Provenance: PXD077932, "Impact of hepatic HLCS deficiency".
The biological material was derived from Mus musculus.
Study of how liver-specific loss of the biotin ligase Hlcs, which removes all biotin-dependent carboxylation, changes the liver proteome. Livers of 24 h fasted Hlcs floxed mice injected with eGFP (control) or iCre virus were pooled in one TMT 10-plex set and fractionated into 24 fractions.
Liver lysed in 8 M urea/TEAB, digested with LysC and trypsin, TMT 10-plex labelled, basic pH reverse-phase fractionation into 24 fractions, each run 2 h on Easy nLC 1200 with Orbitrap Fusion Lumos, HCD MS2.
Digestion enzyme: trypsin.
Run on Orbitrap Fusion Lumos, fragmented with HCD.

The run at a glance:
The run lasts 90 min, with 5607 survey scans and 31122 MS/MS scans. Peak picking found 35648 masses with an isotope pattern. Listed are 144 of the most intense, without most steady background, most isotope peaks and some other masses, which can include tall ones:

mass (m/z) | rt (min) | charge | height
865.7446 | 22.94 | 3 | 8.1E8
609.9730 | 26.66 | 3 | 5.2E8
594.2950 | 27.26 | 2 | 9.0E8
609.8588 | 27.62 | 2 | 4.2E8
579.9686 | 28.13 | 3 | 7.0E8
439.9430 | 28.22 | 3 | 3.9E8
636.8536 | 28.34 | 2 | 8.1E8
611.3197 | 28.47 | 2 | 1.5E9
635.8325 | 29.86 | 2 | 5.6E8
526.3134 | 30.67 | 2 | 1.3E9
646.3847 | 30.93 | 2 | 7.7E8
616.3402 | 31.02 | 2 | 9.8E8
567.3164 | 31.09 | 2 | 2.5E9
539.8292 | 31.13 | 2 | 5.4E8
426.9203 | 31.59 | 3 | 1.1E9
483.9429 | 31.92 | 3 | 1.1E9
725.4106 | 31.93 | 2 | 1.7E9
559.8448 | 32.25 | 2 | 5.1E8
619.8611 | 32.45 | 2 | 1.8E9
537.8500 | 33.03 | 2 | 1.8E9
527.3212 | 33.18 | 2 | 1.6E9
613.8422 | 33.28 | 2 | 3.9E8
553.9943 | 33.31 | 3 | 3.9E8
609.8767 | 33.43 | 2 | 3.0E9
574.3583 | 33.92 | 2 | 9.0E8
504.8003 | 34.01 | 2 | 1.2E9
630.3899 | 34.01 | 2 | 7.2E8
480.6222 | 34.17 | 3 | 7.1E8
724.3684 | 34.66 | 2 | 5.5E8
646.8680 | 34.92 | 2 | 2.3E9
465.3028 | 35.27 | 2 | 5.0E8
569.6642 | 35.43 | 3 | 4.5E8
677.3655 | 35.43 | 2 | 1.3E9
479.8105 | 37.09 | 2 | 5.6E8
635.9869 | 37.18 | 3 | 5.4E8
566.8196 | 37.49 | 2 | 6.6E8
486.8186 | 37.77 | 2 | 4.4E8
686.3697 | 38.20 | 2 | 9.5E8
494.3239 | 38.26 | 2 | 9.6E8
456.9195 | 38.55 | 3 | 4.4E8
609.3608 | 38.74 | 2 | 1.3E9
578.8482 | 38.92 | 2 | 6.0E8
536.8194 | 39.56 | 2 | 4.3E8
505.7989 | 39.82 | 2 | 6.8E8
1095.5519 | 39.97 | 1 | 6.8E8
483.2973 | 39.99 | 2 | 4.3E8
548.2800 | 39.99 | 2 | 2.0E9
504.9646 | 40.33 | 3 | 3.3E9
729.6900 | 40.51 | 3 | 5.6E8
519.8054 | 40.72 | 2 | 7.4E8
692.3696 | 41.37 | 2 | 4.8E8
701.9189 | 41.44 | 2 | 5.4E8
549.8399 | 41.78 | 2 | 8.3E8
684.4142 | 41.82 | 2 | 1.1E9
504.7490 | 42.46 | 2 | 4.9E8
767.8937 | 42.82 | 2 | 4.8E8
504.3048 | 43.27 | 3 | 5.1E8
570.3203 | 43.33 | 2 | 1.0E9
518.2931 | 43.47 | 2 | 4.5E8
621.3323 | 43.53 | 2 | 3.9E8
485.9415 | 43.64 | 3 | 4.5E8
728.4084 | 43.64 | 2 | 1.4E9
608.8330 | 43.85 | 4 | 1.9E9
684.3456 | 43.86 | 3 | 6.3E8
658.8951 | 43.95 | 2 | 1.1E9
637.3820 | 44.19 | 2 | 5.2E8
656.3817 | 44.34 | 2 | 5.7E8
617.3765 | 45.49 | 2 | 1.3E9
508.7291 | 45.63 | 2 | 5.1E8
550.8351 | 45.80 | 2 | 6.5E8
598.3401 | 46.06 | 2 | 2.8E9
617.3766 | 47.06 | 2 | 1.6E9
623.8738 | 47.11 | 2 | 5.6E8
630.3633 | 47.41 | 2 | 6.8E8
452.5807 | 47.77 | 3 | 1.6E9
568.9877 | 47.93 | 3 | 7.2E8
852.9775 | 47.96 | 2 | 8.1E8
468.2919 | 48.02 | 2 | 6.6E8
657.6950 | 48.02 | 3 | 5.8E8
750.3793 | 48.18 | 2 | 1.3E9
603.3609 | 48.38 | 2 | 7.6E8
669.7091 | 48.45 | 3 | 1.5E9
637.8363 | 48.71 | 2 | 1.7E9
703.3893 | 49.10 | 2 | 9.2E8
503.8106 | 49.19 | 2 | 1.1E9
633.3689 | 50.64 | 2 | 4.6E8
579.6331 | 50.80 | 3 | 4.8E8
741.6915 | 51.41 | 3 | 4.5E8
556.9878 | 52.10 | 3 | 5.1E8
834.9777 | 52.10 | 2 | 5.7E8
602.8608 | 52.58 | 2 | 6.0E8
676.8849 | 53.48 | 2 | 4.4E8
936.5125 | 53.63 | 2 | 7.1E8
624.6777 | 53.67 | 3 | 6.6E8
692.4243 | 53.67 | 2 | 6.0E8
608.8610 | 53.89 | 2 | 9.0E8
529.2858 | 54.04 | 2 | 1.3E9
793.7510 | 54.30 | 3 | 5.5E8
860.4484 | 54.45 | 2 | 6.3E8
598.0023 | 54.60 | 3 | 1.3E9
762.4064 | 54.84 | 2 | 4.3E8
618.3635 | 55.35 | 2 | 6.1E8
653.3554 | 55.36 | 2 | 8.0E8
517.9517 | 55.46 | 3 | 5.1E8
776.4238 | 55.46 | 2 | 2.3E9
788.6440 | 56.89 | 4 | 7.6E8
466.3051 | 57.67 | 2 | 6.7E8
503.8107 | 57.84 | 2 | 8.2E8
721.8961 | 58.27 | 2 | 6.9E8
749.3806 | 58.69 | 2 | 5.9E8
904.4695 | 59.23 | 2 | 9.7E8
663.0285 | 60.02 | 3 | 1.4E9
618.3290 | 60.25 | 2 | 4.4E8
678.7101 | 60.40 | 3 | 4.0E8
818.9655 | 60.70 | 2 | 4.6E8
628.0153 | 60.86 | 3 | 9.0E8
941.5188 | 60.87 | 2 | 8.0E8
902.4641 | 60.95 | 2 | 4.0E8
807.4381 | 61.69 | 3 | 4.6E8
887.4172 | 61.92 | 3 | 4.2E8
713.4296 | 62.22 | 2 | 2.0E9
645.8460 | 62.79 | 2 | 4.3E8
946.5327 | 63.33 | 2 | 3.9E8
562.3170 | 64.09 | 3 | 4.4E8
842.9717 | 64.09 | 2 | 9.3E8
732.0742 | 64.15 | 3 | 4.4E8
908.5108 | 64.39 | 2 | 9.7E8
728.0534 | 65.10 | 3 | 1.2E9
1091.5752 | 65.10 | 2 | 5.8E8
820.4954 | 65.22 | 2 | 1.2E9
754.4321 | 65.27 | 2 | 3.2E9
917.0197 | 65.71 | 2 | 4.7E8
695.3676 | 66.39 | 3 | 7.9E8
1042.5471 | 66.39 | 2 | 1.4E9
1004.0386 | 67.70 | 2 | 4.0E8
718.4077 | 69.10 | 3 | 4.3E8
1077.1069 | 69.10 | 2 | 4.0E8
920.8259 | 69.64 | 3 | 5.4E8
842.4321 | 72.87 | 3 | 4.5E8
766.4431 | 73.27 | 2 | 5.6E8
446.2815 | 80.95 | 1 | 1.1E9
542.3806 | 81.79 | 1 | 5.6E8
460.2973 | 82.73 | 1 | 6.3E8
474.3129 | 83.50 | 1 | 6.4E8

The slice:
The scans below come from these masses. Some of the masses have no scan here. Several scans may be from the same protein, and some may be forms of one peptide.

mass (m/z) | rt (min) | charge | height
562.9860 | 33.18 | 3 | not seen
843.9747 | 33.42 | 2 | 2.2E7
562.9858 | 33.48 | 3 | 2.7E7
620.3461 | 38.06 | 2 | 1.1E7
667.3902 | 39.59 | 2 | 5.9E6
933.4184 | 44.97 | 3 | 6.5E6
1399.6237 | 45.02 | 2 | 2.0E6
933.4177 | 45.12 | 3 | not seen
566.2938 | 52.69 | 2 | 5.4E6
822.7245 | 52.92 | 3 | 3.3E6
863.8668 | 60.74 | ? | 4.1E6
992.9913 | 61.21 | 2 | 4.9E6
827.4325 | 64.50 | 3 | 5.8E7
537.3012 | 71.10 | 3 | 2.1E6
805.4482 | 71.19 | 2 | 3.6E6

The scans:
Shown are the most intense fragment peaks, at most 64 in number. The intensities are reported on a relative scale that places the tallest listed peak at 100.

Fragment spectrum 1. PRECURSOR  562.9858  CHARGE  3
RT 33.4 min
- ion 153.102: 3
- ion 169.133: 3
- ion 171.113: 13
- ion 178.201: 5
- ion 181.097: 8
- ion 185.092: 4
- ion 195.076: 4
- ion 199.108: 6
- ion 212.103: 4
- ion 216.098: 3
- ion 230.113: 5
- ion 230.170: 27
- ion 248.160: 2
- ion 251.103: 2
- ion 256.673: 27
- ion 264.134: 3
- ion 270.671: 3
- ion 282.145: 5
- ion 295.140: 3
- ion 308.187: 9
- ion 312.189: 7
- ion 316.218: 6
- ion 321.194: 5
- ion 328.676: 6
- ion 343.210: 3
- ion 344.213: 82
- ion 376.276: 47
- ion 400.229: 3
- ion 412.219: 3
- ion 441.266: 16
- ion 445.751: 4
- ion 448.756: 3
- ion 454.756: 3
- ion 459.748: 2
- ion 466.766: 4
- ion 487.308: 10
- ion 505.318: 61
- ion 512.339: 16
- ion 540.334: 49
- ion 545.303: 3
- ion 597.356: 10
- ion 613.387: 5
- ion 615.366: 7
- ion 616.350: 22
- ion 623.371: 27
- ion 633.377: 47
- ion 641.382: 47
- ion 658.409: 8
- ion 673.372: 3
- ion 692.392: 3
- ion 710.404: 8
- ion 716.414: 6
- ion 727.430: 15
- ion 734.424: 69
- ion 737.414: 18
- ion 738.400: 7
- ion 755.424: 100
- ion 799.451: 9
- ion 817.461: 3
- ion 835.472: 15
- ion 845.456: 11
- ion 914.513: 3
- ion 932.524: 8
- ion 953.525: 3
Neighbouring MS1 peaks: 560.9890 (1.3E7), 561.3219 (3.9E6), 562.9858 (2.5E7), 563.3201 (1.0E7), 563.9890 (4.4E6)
Assignment: (tmt)-NPVTNPTTQEK(tmt) (very strong, 99%)
Peak labels:
y1 +K(tmt): 376.276
y2 +E: 505.318
y3 +Q: 633.377
y4 +T: 734.424
y5 +T: 835.472
y6 +P: 932.524
y6^2: 466.766
b1 +(tmt)-N: 344.213
b2 +P: 441.266
b3 +V: 540.334
b4 +T: 641.382
b5 +N: 755.424
b7 +PT: 953.525
y2-H2O: 487.308
y3-H2O: 615.366
y3-NH3: 616.350
y3-H2O^2: 308.187
y4-H2O: 716.414
y5-H2O: 817.461
y6-H2O: 914.513
b4-H2O: 623.371
b5-H2O: 737.414
b5-NH3: 738.400
a1: 316.218
a3: 512.339
a4: 613.387
a5: 727.430
internal-PT-CO: 171.113
internal-PT-H2O: 181.097
internal-PT: 199.108
internal-NP: 212.103
internal-TN: 216.098
internal-TQ: 230.113
internal-PVTN: 412.219
whole tag: 230.170

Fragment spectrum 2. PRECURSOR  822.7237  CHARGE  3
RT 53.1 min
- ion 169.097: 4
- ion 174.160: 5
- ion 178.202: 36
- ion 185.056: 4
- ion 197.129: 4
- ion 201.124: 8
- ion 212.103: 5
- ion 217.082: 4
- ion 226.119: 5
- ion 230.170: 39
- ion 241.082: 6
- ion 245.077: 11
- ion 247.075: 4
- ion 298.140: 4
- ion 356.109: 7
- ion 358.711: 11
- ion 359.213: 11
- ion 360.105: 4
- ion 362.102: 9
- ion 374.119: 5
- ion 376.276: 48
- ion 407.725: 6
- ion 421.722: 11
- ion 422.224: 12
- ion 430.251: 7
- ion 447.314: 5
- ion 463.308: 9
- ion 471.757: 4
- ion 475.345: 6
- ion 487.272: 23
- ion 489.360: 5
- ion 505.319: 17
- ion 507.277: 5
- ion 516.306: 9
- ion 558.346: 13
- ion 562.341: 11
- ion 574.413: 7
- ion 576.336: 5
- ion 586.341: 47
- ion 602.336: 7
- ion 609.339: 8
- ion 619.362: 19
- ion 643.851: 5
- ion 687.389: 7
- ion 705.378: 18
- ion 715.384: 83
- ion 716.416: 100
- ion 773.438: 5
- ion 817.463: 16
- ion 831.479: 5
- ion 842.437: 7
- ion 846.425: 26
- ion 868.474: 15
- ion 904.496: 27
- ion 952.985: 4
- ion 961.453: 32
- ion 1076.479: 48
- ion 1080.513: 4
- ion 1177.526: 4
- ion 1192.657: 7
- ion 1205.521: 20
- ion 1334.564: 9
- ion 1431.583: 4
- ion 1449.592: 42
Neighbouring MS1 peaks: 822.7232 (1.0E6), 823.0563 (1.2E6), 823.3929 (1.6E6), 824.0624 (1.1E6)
Assignment: (tmt)-EAGVEMDDEEDLSTPNEK(tmt) (very strong, 99%)
Peak labels:
y1 +K(tmt): 376.276
y2 +E: 505.319
y3 +N: 619.362
y4 +P: 716.416
y4^2: 358.711
y5 +T: 817.463
y6 +S: 904.496
b1 +(tmt)-E: 359.213
b2 +A: 430.251
b3 +G: 487.272
b4 +V: 586.341
b5 +E: 715.384
b6 +M: 846.425
b7 +D: 961.453
b8 +D: 1076.479
b9 +E: 1205.521
b10 +E: 1334.564
b11 +D: 1449.592
y3-NH3: 602.336
b11-H2O: 1431.583
a4: 558.346
a5: 687.389
a9: 1177.526
internal-LS: 201.124
internal-PN: 212.103
internal-DE-CO: 217.082
internal-DE: 245.077
internal-MD: 247.075
internal-DEE-H2O: 356.109
internal-DDE: 360.105
internal-MDD: 362.102
internal-DEE: 374.119
whole tag: 230.170

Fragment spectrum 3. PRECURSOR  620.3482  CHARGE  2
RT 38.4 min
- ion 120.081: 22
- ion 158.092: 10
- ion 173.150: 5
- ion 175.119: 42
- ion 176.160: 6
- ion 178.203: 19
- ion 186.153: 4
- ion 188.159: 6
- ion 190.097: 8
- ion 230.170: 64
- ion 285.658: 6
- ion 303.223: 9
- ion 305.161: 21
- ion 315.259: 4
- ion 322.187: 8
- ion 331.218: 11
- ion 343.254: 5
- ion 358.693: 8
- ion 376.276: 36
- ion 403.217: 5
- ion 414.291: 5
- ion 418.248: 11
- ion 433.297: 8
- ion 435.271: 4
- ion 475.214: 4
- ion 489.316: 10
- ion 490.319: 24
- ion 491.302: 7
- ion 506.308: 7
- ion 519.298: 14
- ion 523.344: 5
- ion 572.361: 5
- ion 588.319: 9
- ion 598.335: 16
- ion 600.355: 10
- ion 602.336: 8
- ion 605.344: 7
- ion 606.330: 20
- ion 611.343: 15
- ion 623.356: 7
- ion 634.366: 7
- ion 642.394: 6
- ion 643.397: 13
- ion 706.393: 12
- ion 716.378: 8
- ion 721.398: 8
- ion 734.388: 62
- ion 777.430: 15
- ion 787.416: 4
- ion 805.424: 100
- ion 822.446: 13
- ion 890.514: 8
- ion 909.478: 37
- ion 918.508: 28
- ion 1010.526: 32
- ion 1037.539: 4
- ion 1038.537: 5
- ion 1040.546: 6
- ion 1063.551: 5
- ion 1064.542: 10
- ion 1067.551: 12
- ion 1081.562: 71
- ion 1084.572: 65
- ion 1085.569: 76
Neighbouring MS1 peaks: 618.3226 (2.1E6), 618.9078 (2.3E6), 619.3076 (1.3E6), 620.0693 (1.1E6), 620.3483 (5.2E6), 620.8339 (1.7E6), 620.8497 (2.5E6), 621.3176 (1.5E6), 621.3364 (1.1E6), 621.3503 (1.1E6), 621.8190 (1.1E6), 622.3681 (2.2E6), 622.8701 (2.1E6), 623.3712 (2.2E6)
Assignment: (tmt)-TSTSQAIFR (very strong, 99%)
Peak labels:
y1 +R: 175.119
y2 +F: 322.187
y3 +I: 435.271
y4 +A: 506.308
y5 +Q: 634.366
y6 +S: 721.398
y7 +T: 822.446
y8 +S: 909.478
b1 +(tmt)-T: 331.218
b2 +S: 418.248
b3 +T: 519.298
b4 +S: 606.330
b5 +Q: 734.388
b6 +A: 805.424
b7 +I: 918.508
y1-NH3: 158.092
y2-NH3: 305.161
y7-NH3^2: 403.217
b4-H2O: 588.319
b5-H2O: 716.378
b6-H2O: 787.416
a1: 303.223
a3: 491.302
a5: 706.393
a6: 777.430
a7: 890.514
prec-H2O^2: 611.343
immonium F: 120.081
whole tag: 230.170

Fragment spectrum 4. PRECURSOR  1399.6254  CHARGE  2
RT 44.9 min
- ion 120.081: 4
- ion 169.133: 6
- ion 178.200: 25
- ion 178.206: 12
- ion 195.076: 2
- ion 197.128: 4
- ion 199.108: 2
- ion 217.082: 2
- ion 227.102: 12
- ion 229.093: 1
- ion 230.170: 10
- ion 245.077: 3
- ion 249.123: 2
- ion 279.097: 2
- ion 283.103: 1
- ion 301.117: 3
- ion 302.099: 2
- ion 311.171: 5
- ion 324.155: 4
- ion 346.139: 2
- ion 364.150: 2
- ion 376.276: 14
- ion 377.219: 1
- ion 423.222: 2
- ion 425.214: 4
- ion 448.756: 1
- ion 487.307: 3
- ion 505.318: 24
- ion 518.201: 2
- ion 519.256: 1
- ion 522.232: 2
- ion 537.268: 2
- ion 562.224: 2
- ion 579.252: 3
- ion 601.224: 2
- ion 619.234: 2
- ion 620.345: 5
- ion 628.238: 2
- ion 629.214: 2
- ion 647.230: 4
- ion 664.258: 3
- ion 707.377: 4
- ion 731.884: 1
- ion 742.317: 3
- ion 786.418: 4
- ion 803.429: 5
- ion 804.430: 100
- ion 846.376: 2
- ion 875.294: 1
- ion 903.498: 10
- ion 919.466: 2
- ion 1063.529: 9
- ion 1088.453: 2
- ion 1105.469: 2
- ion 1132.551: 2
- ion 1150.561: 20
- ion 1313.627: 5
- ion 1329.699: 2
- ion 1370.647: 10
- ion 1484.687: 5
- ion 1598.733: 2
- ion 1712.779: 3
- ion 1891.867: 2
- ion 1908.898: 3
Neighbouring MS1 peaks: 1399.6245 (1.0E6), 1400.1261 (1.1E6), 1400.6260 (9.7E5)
Assignment: FTDEGNPEPVNNNGYSC(cam)VPSDEK(tmt) (very strong, 99%)
Peak labels:
y1 +K(tmt): 376.276
y2 +E: 505.318
y3 +D: 620.345
y4 +S: 707.377
y5 +P: 804.430
y6 +V: 903.498
y7 +C(cam): 1063.529
y8 +S: 1150.561
y9 +Y: 1313.627
y10 +G: 1370.647
y11 +N: 1484.687
y12 +N: 1598.733
y13 +N: 1712.779
y15 +PV: 1908.898
b2 +FT: 249.123
b3 +D: 364.150
b6 +EGN: 664.258
y2-H2O: 487.307
y5-H2O: 786.418
y8-H2O: 1132.551
y15-NH3: 1891.867
b3-H2O: 346.139
b6-NH3: 647.230
internal-PV-CO: 169.133
internal-PV: 197.128
internal-PE-CO: 199.108
internal-TD: 217.082
internal-PE: 227.102
internal-NN: 229.093
internal-DE: 245.077
internal-EGN-H2O: 283.103
internal-EGN: 301.117
internal-DEG: 302.099
internal-PVN: 311.171
internal-PEP: 324.155
internal-PEPV: 423.222
internal-PVNN: 425.214
internal-PEPVN: 537.268
immonium F: 120.081
whole tag: 230.170

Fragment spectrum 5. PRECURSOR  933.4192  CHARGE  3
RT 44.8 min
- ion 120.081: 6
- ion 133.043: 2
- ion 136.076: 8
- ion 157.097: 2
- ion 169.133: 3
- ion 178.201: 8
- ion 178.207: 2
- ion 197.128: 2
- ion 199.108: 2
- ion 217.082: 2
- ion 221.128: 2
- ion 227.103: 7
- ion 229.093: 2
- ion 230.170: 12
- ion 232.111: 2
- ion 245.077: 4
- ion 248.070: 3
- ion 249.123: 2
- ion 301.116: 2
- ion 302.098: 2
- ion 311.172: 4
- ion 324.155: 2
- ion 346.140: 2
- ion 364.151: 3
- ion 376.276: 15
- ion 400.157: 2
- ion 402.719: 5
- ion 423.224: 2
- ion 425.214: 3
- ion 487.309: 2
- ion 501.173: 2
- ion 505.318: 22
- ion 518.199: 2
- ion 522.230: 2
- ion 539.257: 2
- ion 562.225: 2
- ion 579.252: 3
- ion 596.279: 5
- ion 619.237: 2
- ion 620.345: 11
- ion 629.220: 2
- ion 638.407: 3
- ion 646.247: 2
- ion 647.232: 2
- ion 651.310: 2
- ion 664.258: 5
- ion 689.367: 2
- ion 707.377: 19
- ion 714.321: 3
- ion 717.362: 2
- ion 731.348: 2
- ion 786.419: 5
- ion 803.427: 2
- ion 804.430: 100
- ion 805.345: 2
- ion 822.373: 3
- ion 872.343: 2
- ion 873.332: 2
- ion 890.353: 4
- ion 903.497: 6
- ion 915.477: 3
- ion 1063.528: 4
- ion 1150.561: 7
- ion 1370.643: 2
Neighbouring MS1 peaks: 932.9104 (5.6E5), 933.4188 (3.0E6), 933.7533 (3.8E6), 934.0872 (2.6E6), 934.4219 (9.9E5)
The same neutral mass as scan 4, in a different charge state and at about the same time. Shared peaks include scan 4's y2, y3, y4, y5, y6, y7, y8 and y10.
Assignment: FTDEGNPEPVNNNGYSC(cam)VPSDEK(tmt) (very strong, 99%)
Peak labels:
y1 +K(tmt): 376.276
y2 +E: 505.318
y3 +D: 620.345
y4 +S: 707.377
y5 +P: 804.430
y5^2: 402.719
y6 +V: 903.497
y7 +C(cam): 1063.528
y8 +S: 1150.561
y10 +GY: 1370.643
b2 +FT: 249.123
b3 +D: 364.151
b6 +EGN: 664.258
b8 +PE: 890.353
y2-H2O: 487.309
y4-H2O: 689.367
y5-H2O: 786.419
b3-H2O: 346.140
b6-H2O: 646.247
b6-NH3: 647.232
b8-H2O: 872.343
b8-NH3: 873.332
a2: 221.128
internal-PV-CO: 169.133
internal-PV: 197.128
internal-PE-CO: 199.108
internal-TD: 217.082
internal-PE: 227.103
internal-NN: 229.093
internal-DE: 245.077
internal-SC(cam): 248.070
internal-EGN: 301.116
internal-DEG: 302.098
internal-PVN: 311.172
internal-PEP: 324.155
internal-NNNG: 400.157
internal-PEPV: 423.224
internal-PVNN: 425.214
internal-PVNNN: 539.257
internal-PVNNNG: 596.279
internal-PEPVNN: 651.310
immonium F: 120.081
immonium C(cam): 133.043
immonium Y: 136.076
whole tag: 230.170

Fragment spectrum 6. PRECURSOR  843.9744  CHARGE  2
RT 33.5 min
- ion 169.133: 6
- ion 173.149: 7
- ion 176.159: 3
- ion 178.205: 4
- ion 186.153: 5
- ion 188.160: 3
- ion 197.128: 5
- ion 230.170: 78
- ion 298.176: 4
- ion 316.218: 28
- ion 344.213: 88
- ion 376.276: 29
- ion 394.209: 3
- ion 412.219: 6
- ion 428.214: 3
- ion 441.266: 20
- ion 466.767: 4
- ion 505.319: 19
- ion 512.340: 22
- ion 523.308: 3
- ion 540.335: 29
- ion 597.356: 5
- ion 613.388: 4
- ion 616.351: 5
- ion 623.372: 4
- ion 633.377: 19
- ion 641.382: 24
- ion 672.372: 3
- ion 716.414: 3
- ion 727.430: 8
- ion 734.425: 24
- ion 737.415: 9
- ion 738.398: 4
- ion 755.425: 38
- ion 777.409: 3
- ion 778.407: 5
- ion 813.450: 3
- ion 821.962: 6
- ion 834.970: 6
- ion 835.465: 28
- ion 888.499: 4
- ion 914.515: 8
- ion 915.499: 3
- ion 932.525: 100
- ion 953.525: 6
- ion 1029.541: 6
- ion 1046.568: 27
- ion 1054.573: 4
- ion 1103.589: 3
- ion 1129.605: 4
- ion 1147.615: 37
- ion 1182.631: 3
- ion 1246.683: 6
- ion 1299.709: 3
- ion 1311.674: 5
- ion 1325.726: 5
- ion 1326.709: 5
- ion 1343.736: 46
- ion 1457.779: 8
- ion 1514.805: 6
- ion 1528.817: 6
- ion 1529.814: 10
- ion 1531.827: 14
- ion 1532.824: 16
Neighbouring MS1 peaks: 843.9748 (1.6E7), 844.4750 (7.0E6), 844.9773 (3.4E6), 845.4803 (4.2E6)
Same neutral mass as scan 1, at another charge and at about the same time. Shared peaks include scan 1's b7, y1, y2, y3, y4, y5, y6 and y6^2.
Assignment: (tmt)-NPVTNPTTQEK(tmt) (very strong, 99%)
Peak labels:
y1 +K(tmt): 376.276
y2 +E: 505.319
y3 +Q: 633.377
y4 +T: 734.425
y5 +T: 835.465
y6 +P: 932.525
y6^2: 466.767
y7 +N: 1046.568
y8 +T: 1147.615
y9 +V: 1246.683
y10 +P: 1343.736
y10^2: 672.372
b1 +(tmt)-N: 344.213
b2 +P: 441.266
b3 +V: 540.335
b4 +T: 641.382
b5 +N: 755.425
b7 +PT: 953.525
b8 +T: 1054.573
b9 +Q: 1182.631
b10 +E: 1311.674
y3-NH3: 616.351
y4-H2O: 716.414
y6-H2O: 914.515
y6-NH3: 915.499
y7-NH3: 1029.541
y8-H2O: 1129.605
y10-H2O: 1325.726
y10-NH3: 1326.709
b3-NH3: 523.308
b4-H2O: 623.372
b5-H2O: 737.415
b5-NH3: 738.398
a1: 316.218
a3: 512.340
a4: 613.388
a5: 727.430
prec-H2O^2: 834.970
internal-PV-CO: 169.133
internal-PV: 197.128
internal-PVT: 298.176
internal-PVTN: 412.219
internal-PTTQ: 428.214
whole tag: 230.170

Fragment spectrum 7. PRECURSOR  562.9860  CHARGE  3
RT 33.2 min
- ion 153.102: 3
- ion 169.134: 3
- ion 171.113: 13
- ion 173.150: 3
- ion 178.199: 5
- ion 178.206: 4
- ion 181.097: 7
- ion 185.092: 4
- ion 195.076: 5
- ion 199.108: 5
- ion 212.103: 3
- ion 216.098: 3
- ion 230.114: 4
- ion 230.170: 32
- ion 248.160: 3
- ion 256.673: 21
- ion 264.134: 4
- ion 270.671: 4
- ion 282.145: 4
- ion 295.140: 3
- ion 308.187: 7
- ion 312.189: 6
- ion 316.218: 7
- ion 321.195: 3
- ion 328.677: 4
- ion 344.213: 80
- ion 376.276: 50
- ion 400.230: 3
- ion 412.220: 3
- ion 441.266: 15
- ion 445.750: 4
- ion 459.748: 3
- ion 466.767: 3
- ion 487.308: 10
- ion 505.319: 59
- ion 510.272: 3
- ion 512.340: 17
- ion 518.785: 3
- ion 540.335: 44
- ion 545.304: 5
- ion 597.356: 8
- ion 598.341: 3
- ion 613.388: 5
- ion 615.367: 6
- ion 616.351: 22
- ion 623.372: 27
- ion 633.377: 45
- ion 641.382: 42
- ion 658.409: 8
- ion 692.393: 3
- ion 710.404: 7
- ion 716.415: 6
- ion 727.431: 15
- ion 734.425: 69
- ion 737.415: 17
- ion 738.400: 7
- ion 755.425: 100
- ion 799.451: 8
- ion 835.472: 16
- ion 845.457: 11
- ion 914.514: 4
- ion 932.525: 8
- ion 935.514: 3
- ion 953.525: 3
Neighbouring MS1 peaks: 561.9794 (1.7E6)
The same precursor as scan 1 and at about the same time. Recurring here: scan 1's b7, y1, y2, y3, y4, y5, y6 and y6^2.
Assignment: (tmt)-NPVTNPTTQEK(tmt) (very strong, 99%)
Peak labels:
y1 +K(tmt): 376.276
y2 +E: 505.319
y3 +Q: 633.377
y4 +T: 734.425
y5 +T: 835.472
y6 +P: 932.525
y6^2: 466.767
b1 +(tmt)-N: 344.213
b2 +P: 441.266
b3 +V: 540.335
b4 +T: 641.382
b5 +N: 755.425
b7 +PT: 953.525
y2-H2O: 487.308
y3-H2O: 615.367
y3-NH3: 616.351
y3-H2O^2: 308.187
y4-H2O: 716.415
y6-H2O: 914.514
b4-H2O: 623.372
b5-H2O: 737.415
b5-NH3: 738.400
b7-H2O: 935.514
a1: 316.218
a3: 512.340
a4: 613.388
a5: 727.431
internal-PT-CO: 171.113
internal-PT-H2O: 181.097
internal-PT: 199.108
internal-NP: 212.103
internal-TN: 216.098
internal-TQ: 230.114
internal-PVTN: 412.220
whole tag: 230.170

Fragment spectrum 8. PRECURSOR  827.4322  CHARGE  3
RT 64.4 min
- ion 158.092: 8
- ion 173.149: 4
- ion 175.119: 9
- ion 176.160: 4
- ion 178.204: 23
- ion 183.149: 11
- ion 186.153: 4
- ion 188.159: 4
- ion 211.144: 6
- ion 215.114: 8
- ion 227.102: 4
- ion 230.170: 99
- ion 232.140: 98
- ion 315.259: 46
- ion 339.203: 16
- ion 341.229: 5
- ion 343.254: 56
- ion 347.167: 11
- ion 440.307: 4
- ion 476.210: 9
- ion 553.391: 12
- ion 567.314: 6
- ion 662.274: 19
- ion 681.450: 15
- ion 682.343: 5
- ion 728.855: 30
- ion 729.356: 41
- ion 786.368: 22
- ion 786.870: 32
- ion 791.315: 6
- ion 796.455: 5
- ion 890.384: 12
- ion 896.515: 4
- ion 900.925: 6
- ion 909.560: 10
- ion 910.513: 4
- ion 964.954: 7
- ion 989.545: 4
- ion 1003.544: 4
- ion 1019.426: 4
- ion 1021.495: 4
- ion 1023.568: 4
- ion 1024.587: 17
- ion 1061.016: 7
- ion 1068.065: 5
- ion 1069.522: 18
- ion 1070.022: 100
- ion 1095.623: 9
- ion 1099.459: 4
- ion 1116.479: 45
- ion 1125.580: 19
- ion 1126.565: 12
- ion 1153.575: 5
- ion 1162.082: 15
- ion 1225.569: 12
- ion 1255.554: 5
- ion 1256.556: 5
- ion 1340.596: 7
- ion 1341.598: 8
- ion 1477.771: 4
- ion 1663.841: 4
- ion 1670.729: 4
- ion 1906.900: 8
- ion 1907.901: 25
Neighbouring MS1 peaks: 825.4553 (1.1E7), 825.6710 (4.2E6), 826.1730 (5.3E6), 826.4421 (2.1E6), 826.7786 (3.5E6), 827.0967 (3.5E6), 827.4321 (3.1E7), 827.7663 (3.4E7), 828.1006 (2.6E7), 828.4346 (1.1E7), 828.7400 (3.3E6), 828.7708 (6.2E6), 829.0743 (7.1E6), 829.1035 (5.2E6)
Assignment: (tmt)-LPLQLDDAIRPEVEGEEDGR (very strong, 99%)
Peak labels:
y1 +R: 175.119
y2 +G: 232.140
y3 +D: 347.167
y4 +E: 476.210
y6 +GE: 662.274
y7 +E: 791.315
y8 +V: 890.384
y9 +E: 1019.426
y10 +P: 1116.479
y13^2 +AIR: 728.855
y14^2 +D: 786.368
y19^2: 1069.522
b1 +(tmt)-L: 343.254
b2 +P: 440.307
b3 +L: 553.391
b4 +Q: 681.450
b6 +LD: 909.560
b7 +D: 1024.587
b8 +A: 1095.623
y1-NH3: 158.092
y2-NH3: 215.114
y10-NH3: 1099.459
y11-NH3: 1255.554
y19-NH3^2: 1061.016
a1: 315.259
internal-PL-CO: 183.149
internal-PL: 211.144
internal-PE: 227.102
internal-PLQ: 339.203
internal-AIR: 341.229
internal-PLQLD: 567.314
internal-PLQLDD: 682.343
whole tag: 230.170
y13^2 13C: 729.356
y14^2 13C: 786.870
y11-NH3 13C: 1256.556

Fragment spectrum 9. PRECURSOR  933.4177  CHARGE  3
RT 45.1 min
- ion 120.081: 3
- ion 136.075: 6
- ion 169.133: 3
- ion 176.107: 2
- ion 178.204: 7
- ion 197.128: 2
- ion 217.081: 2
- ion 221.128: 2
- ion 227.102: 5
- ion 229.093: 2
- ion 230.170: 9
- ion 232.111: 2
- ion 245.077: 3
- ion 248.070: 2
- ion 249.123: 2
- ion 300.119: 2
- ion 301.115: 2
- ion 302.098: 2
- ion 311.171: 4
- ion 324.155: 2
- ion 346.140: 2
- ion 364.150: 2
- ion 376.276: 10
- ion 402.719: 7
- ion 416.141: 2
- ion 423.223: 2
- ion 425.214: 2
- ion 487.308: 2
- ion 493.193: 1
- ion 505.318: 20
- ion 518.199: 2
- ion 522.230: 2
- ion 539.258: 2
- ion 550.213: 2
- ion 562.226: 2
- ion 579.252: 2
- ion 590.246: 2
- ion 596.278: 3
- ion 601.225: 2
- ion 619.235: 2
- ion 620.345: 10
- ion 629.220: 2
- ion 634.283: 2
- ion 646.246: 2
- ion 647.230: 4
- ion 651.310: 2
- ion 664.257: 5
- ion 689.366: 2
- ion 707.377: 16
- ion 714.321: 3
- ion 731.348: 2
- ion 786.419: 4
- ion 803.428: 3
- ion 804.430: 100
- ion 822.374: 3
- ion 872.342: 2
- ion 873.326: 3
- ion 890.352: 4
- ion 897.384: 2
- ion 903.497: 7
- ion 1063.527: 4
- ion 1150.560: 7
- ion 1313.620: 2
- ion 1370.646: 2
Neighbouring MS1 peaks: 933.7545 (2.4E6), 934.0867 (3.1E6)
Same precursor as scan 5 and at about the same time. Shared peaks include scan 5's y3, y4, y5, y5^2, y6, y7, y8 and y10.
Assignment: FTDEGNPEPVNNNGYSC(cam)VPSDEK(tmt) (very strong, 99%)
Peak labels:
y1 +K(tmt): 376.276
y2 +E: 505.318
y3 +D: 620.345
y4 +S: 707.377
y5 +P: 804.430
y5^2: 402.719
y6 +V: 903.497
y7 +C(cam): 1063.527
y8 +S: 1150.560
y9 +Y: 1313.620
y10 +G: 1370.646
b2 +FT: 249.123
b3 +D: 364.150
b4 +E: 493.193
b5 +G: 550.213
b6 +N: 664.257
b8 +PE: 890.352
y2-H2O: 487.308
y4-H2O: 689.366
y5-H2O: 786.419
b3-H2O: 346.140
b6-H2O: 646.246
b6-NH3: 647.230
b8-H2O: 872.342
b8-NH3: 873.326
a2: 221.128
internal-PV-CO: 169.133
internal-PV: 197.128
internal-TD: 217.081
internal-PE: 227.102
internal-NN: 229.093
internal-DE: 245.077
internal-SC(cam): 248.070
internal-PSD: 300.119
internal-EGN: 301.115
internal-DEG: 302.098
internal-PVN: 311.171
internal-PEP: 324.155
internal-DEGN: 416.141
internal-PEPV: 423.223
internal-PVNN: 425.214
internal-PVNNN: 539.258
internal-PVNNNG: 596.278
internal-PEPVNN: 651.310
immonium F: 120.081
immonium Y: 136.075
whole tag: 230.170

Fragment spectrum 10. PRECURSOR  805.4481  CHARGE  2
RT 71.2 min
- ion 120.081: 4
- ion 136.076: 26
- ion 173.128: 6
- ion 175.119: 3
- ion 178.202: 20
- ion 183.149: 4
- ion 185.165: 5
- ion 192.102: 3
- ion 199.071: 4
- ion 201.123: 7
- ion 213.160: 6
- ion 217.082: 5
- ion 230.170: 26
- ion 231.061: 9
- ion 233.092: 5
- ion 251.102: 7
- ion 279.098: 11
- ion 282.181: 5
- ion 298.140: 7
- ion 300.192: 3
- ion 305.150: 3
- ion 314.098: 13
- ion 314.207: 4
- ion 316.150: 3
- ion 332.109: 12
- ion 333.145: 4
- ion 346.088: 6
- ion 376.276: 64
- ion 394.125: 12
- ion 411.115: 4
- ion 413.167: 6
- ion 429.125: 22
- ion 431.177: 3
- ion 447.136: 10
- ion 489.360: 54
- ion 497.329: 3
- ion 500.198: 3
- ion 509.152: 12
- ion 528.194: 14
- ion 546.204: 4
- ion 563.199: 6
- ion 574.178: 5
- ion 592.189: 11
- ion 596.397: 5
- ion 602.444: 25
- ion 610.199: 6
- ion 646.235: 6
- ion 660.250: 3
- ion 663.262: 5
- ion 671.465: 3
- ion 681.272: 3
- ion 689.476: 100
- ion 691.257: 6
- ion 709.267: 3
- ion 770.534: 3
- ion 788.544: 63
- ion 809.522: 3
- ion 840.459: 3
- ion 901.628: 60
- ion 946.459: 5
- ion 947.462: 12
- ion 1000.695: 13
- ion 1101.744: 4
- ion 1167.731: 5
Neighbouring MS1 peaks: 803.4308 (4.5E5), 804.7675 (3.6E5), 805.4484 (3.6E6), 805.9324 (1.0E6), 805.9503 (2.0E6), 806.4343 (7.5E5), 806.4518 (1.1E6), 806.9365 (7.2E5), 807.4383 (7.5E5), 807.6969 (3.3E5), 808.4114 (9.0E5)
Assignment: YDDDTVLVSLLK(tmt) (very strong, 99%)
Peak labels:
y1 +K(tmt): 376.276
y2 +L: 489.360
y3 +L: 602.444
y4 +S: 689.476
y5 +V: 788.544
y6 +L: 901.628
y7 +V: 1000.695
y8 +T: 1101.744
b2 +YD: 279.098
b3 +D: 394.125
b4 +D: 509.152
b5 +T: 610.199
b6 +V: 709.267
y4-H2O: 671.465
y5-H2O: 770.534
b5-H2O: 592.189
b6-H2O: 691.257
a2: 251.102
a6: 681.272
internal-TV-CO: 173.128
internal-VL-CO: 185.165
internal-DT-H2O: 199.071
internal-TV: 201.123
internal-VL: 213.160
internal-DT: 217.082
internal-DD: 231.061
internal-LVS-H2O: 282.181
internal-DTV-H2O: 298.140
internal-LVS: 300.192
internal-DDT-H2O: 314.098
internal-TVL: 314.207
internal-DTV: 316.150
internal-DDT: 332.109
internal-DDD: 346.088
internal-DDTV: 431.177
internal-DDDT: 447.136
immonium Y: 136.076
whole tag: 230.170

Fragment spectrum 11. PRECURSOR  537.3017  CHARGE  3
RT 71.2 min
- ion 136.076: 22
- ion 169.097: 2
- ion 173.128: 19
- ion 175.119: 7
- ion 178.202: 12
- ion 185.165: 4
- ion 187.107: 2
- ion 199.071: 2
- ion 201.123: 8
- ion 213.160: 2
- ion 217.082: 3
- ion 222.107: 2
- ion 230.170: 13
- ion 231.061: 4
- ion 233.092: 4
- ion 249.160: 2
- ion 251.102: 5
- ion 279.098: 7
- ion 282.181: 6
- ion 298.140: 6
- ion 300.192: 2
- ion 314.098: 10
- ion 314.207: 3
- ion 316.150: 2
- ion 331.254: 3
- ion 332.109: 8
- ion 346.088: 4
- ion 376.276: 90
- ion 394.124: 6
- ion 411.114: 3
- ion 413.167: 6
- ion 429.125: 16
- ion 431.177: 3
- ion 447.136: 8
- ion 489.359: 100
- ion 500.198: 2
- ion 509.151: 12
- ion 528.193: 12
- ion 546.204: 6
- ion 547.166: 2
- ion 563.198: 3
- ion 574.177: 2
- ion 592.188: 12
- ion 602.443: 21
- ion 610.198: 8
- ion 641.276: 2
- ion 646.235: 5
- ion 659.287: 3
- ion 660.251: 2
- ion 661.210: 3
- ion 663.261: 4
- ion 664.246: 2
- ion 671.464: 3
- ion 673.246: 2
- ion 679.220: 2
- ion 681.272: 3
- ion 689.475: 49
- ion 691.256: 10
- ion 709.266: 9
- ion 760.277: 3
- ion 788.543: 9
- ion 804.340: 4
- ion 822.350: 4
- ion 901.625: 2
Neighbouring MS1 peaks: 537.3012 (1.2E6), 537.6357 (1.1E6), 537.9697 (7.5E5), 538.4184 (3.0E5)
The same neutral mass as scan 10, in a different charge state and at about the same time. Shared peaks include that scan's b5, b6, y1, y2, y3, y4, y5 and y6.
Assignment: YDDDTVLVSLLK(tmt) (very strong, 99%)
Peak labels:
y1 +K(tmt): 376.276
y2 +L: 489.359
y3 +L: 602.443
y4 +S: 689.475
y5 +V: 788.543
y6 +L: 901.625
b2 +YD: 279.098
b3 +D: 394.124
b4 +D: 509.151
b5 +T: 610.198
b6 +V: 709.266
b7 +L: 822.350
y4-H2O: 671.464
b5-H2O: 592.188
b6-H2O: 691.256
b7-H2O: 804.340
a2: 251.102
a6: 681.272
internal-VS-H2O: 169.097
internal-TV-CO: 173.128
internal-VL-CO: 185.165
internal-VS: 187.107
internal-DT-H2O: 199.071
internal-TV: 201.123
internal-VL: 213.160
internal-DT: 217.082
internal-DD: 231.061
internal-LVS-H2O: 282.181
internal-DTV-H2O: 298.140
internal-LVS: 300.192
internal-DDT-H2O: 314.098
internal-TVL: 314.207
internal-DTV: 316.150
internal-DDT: 332.109
internal-DDD: 346.088
internal-DDTV: 431.177
internal-DDDT: 447.136
immonium Y: 136.076
whole tag: 230.170

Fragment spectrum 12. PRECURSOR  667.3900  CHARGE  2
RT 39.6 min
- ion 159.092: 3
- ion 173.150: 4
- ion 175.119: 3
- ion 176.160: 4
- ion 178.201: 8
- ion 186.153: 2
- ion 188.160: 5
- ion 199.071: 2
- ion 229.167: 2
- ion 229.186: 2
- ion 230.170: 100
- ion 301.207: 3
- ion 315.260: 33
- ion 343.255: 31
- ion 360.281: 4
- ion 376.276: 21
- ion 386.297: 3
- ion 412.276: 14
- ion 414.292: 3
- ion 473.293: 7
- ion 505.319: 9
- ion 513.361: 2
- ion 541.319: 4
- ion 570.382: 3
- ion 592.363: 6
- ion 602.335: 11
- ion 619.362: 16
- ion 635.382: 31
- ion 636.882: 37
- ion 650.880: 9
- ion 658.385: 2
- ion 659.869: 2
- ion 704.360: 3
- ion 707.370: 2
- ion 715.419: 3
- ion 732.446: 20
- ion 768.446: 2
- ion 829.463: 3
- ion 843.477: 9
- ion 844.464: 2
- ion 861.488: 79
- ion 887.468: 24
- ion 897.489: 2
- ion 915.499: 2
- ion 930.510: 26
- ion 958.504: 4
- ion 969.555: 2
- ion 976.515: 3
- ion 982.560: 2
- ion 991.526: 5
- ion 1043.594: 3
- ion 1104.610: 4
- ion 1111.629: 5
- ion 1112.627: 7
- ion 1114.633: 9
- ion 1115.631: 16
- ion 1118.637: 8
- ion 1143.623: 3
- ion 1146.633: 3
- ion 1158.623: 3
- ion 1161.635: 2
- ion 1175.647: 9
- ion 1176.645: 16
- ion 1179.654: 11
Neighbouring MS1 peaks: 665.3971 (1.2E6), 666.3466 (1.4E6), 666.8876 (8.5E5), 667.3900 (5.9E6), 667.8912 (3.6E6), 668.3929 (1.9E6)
Assignment: (tmt)-IDTGVNEK(tmt) (very weak, 35%)
Peak labels:
y1 +K(tmt): 376.276
y2 +E: 505.319
y3 +N: 619.362
y7: 991.526
b1 +(tmt)-I: 343.255
b5: 715.419
b6 +N: 829.463
b7 +E: 958.504
y3-NH3: 602.335
b3-H2O: 541.319
a1: 315.260
a7: 930.510
prec-H2O^2: 658.385
whole tag: 230.170

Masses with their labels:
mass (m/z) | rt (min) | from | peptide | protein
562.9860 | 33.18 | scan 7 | (tmt)-NPVTNPTTQEK(tmt) | Slco1b2
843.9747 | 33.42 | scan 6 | (tmt)-NPVTNPTTQEK(tmt) | Slco1b2
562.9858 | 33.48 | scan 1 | (tmt)-NPVTNPTTQEK(tmt) | Slco1b2
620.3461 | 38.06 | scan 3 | (tmt)-TSTSQAIFR | Dars1
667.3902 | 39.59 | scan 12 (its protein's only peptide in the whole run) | (tmt)-IDTGVNEK(tmt) (only a guess) | Pcm1, if the peptide is right (rests on one peptide)
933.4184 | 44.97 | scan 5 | FTDEGNPEPVNNNGYSC(cam)VPSDEK(tmt) | Slco1b2
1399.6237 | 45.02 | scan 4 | FTDEGNPEPVNNNGYSC(cam)VPSDEK(tmt) | Slco1b2
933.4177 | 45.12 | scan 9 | FTDEGNPEPVNNNGYSC(cam)VPSDEK(tmt) | Slco1b2
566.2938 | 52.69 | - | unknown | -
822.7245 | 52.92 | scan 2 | (tmt)-EAGVEMDDEEDLSTPNEK(tmt) | Dars1
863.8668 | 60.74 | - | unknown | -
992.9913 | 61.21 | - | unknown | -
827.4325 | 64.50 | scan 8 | (tmt)-LPLQLDDAIRPEVEGEEDGR | Dars1
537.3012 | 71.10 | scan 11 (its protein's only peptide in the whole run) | YDDDTVLVSLLK(tmt) | Atg7 (rests on one peptide)
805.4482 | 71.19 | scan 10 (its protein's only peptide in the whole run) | YDDDTVLVSLLK(tmt) | Atg7 (rests on one peptide)

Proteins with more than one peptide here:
- Scans 1, 4, 5, 6, 7 and 9: 2 peptides of Solute carrier organic anion transporter family member 1B2 (Slco1b2, Q9JJL3). These scans cover residues 301-311 and 661-683 of its 689 residues.
- Scans 2, 3 and 8: 3 peptides of Aspartate--tRNA ligase, cytoplasmic (Dars1, Q922B2). These scans cover residues 152-171, 189-197 and 357-374 of its 501 residues.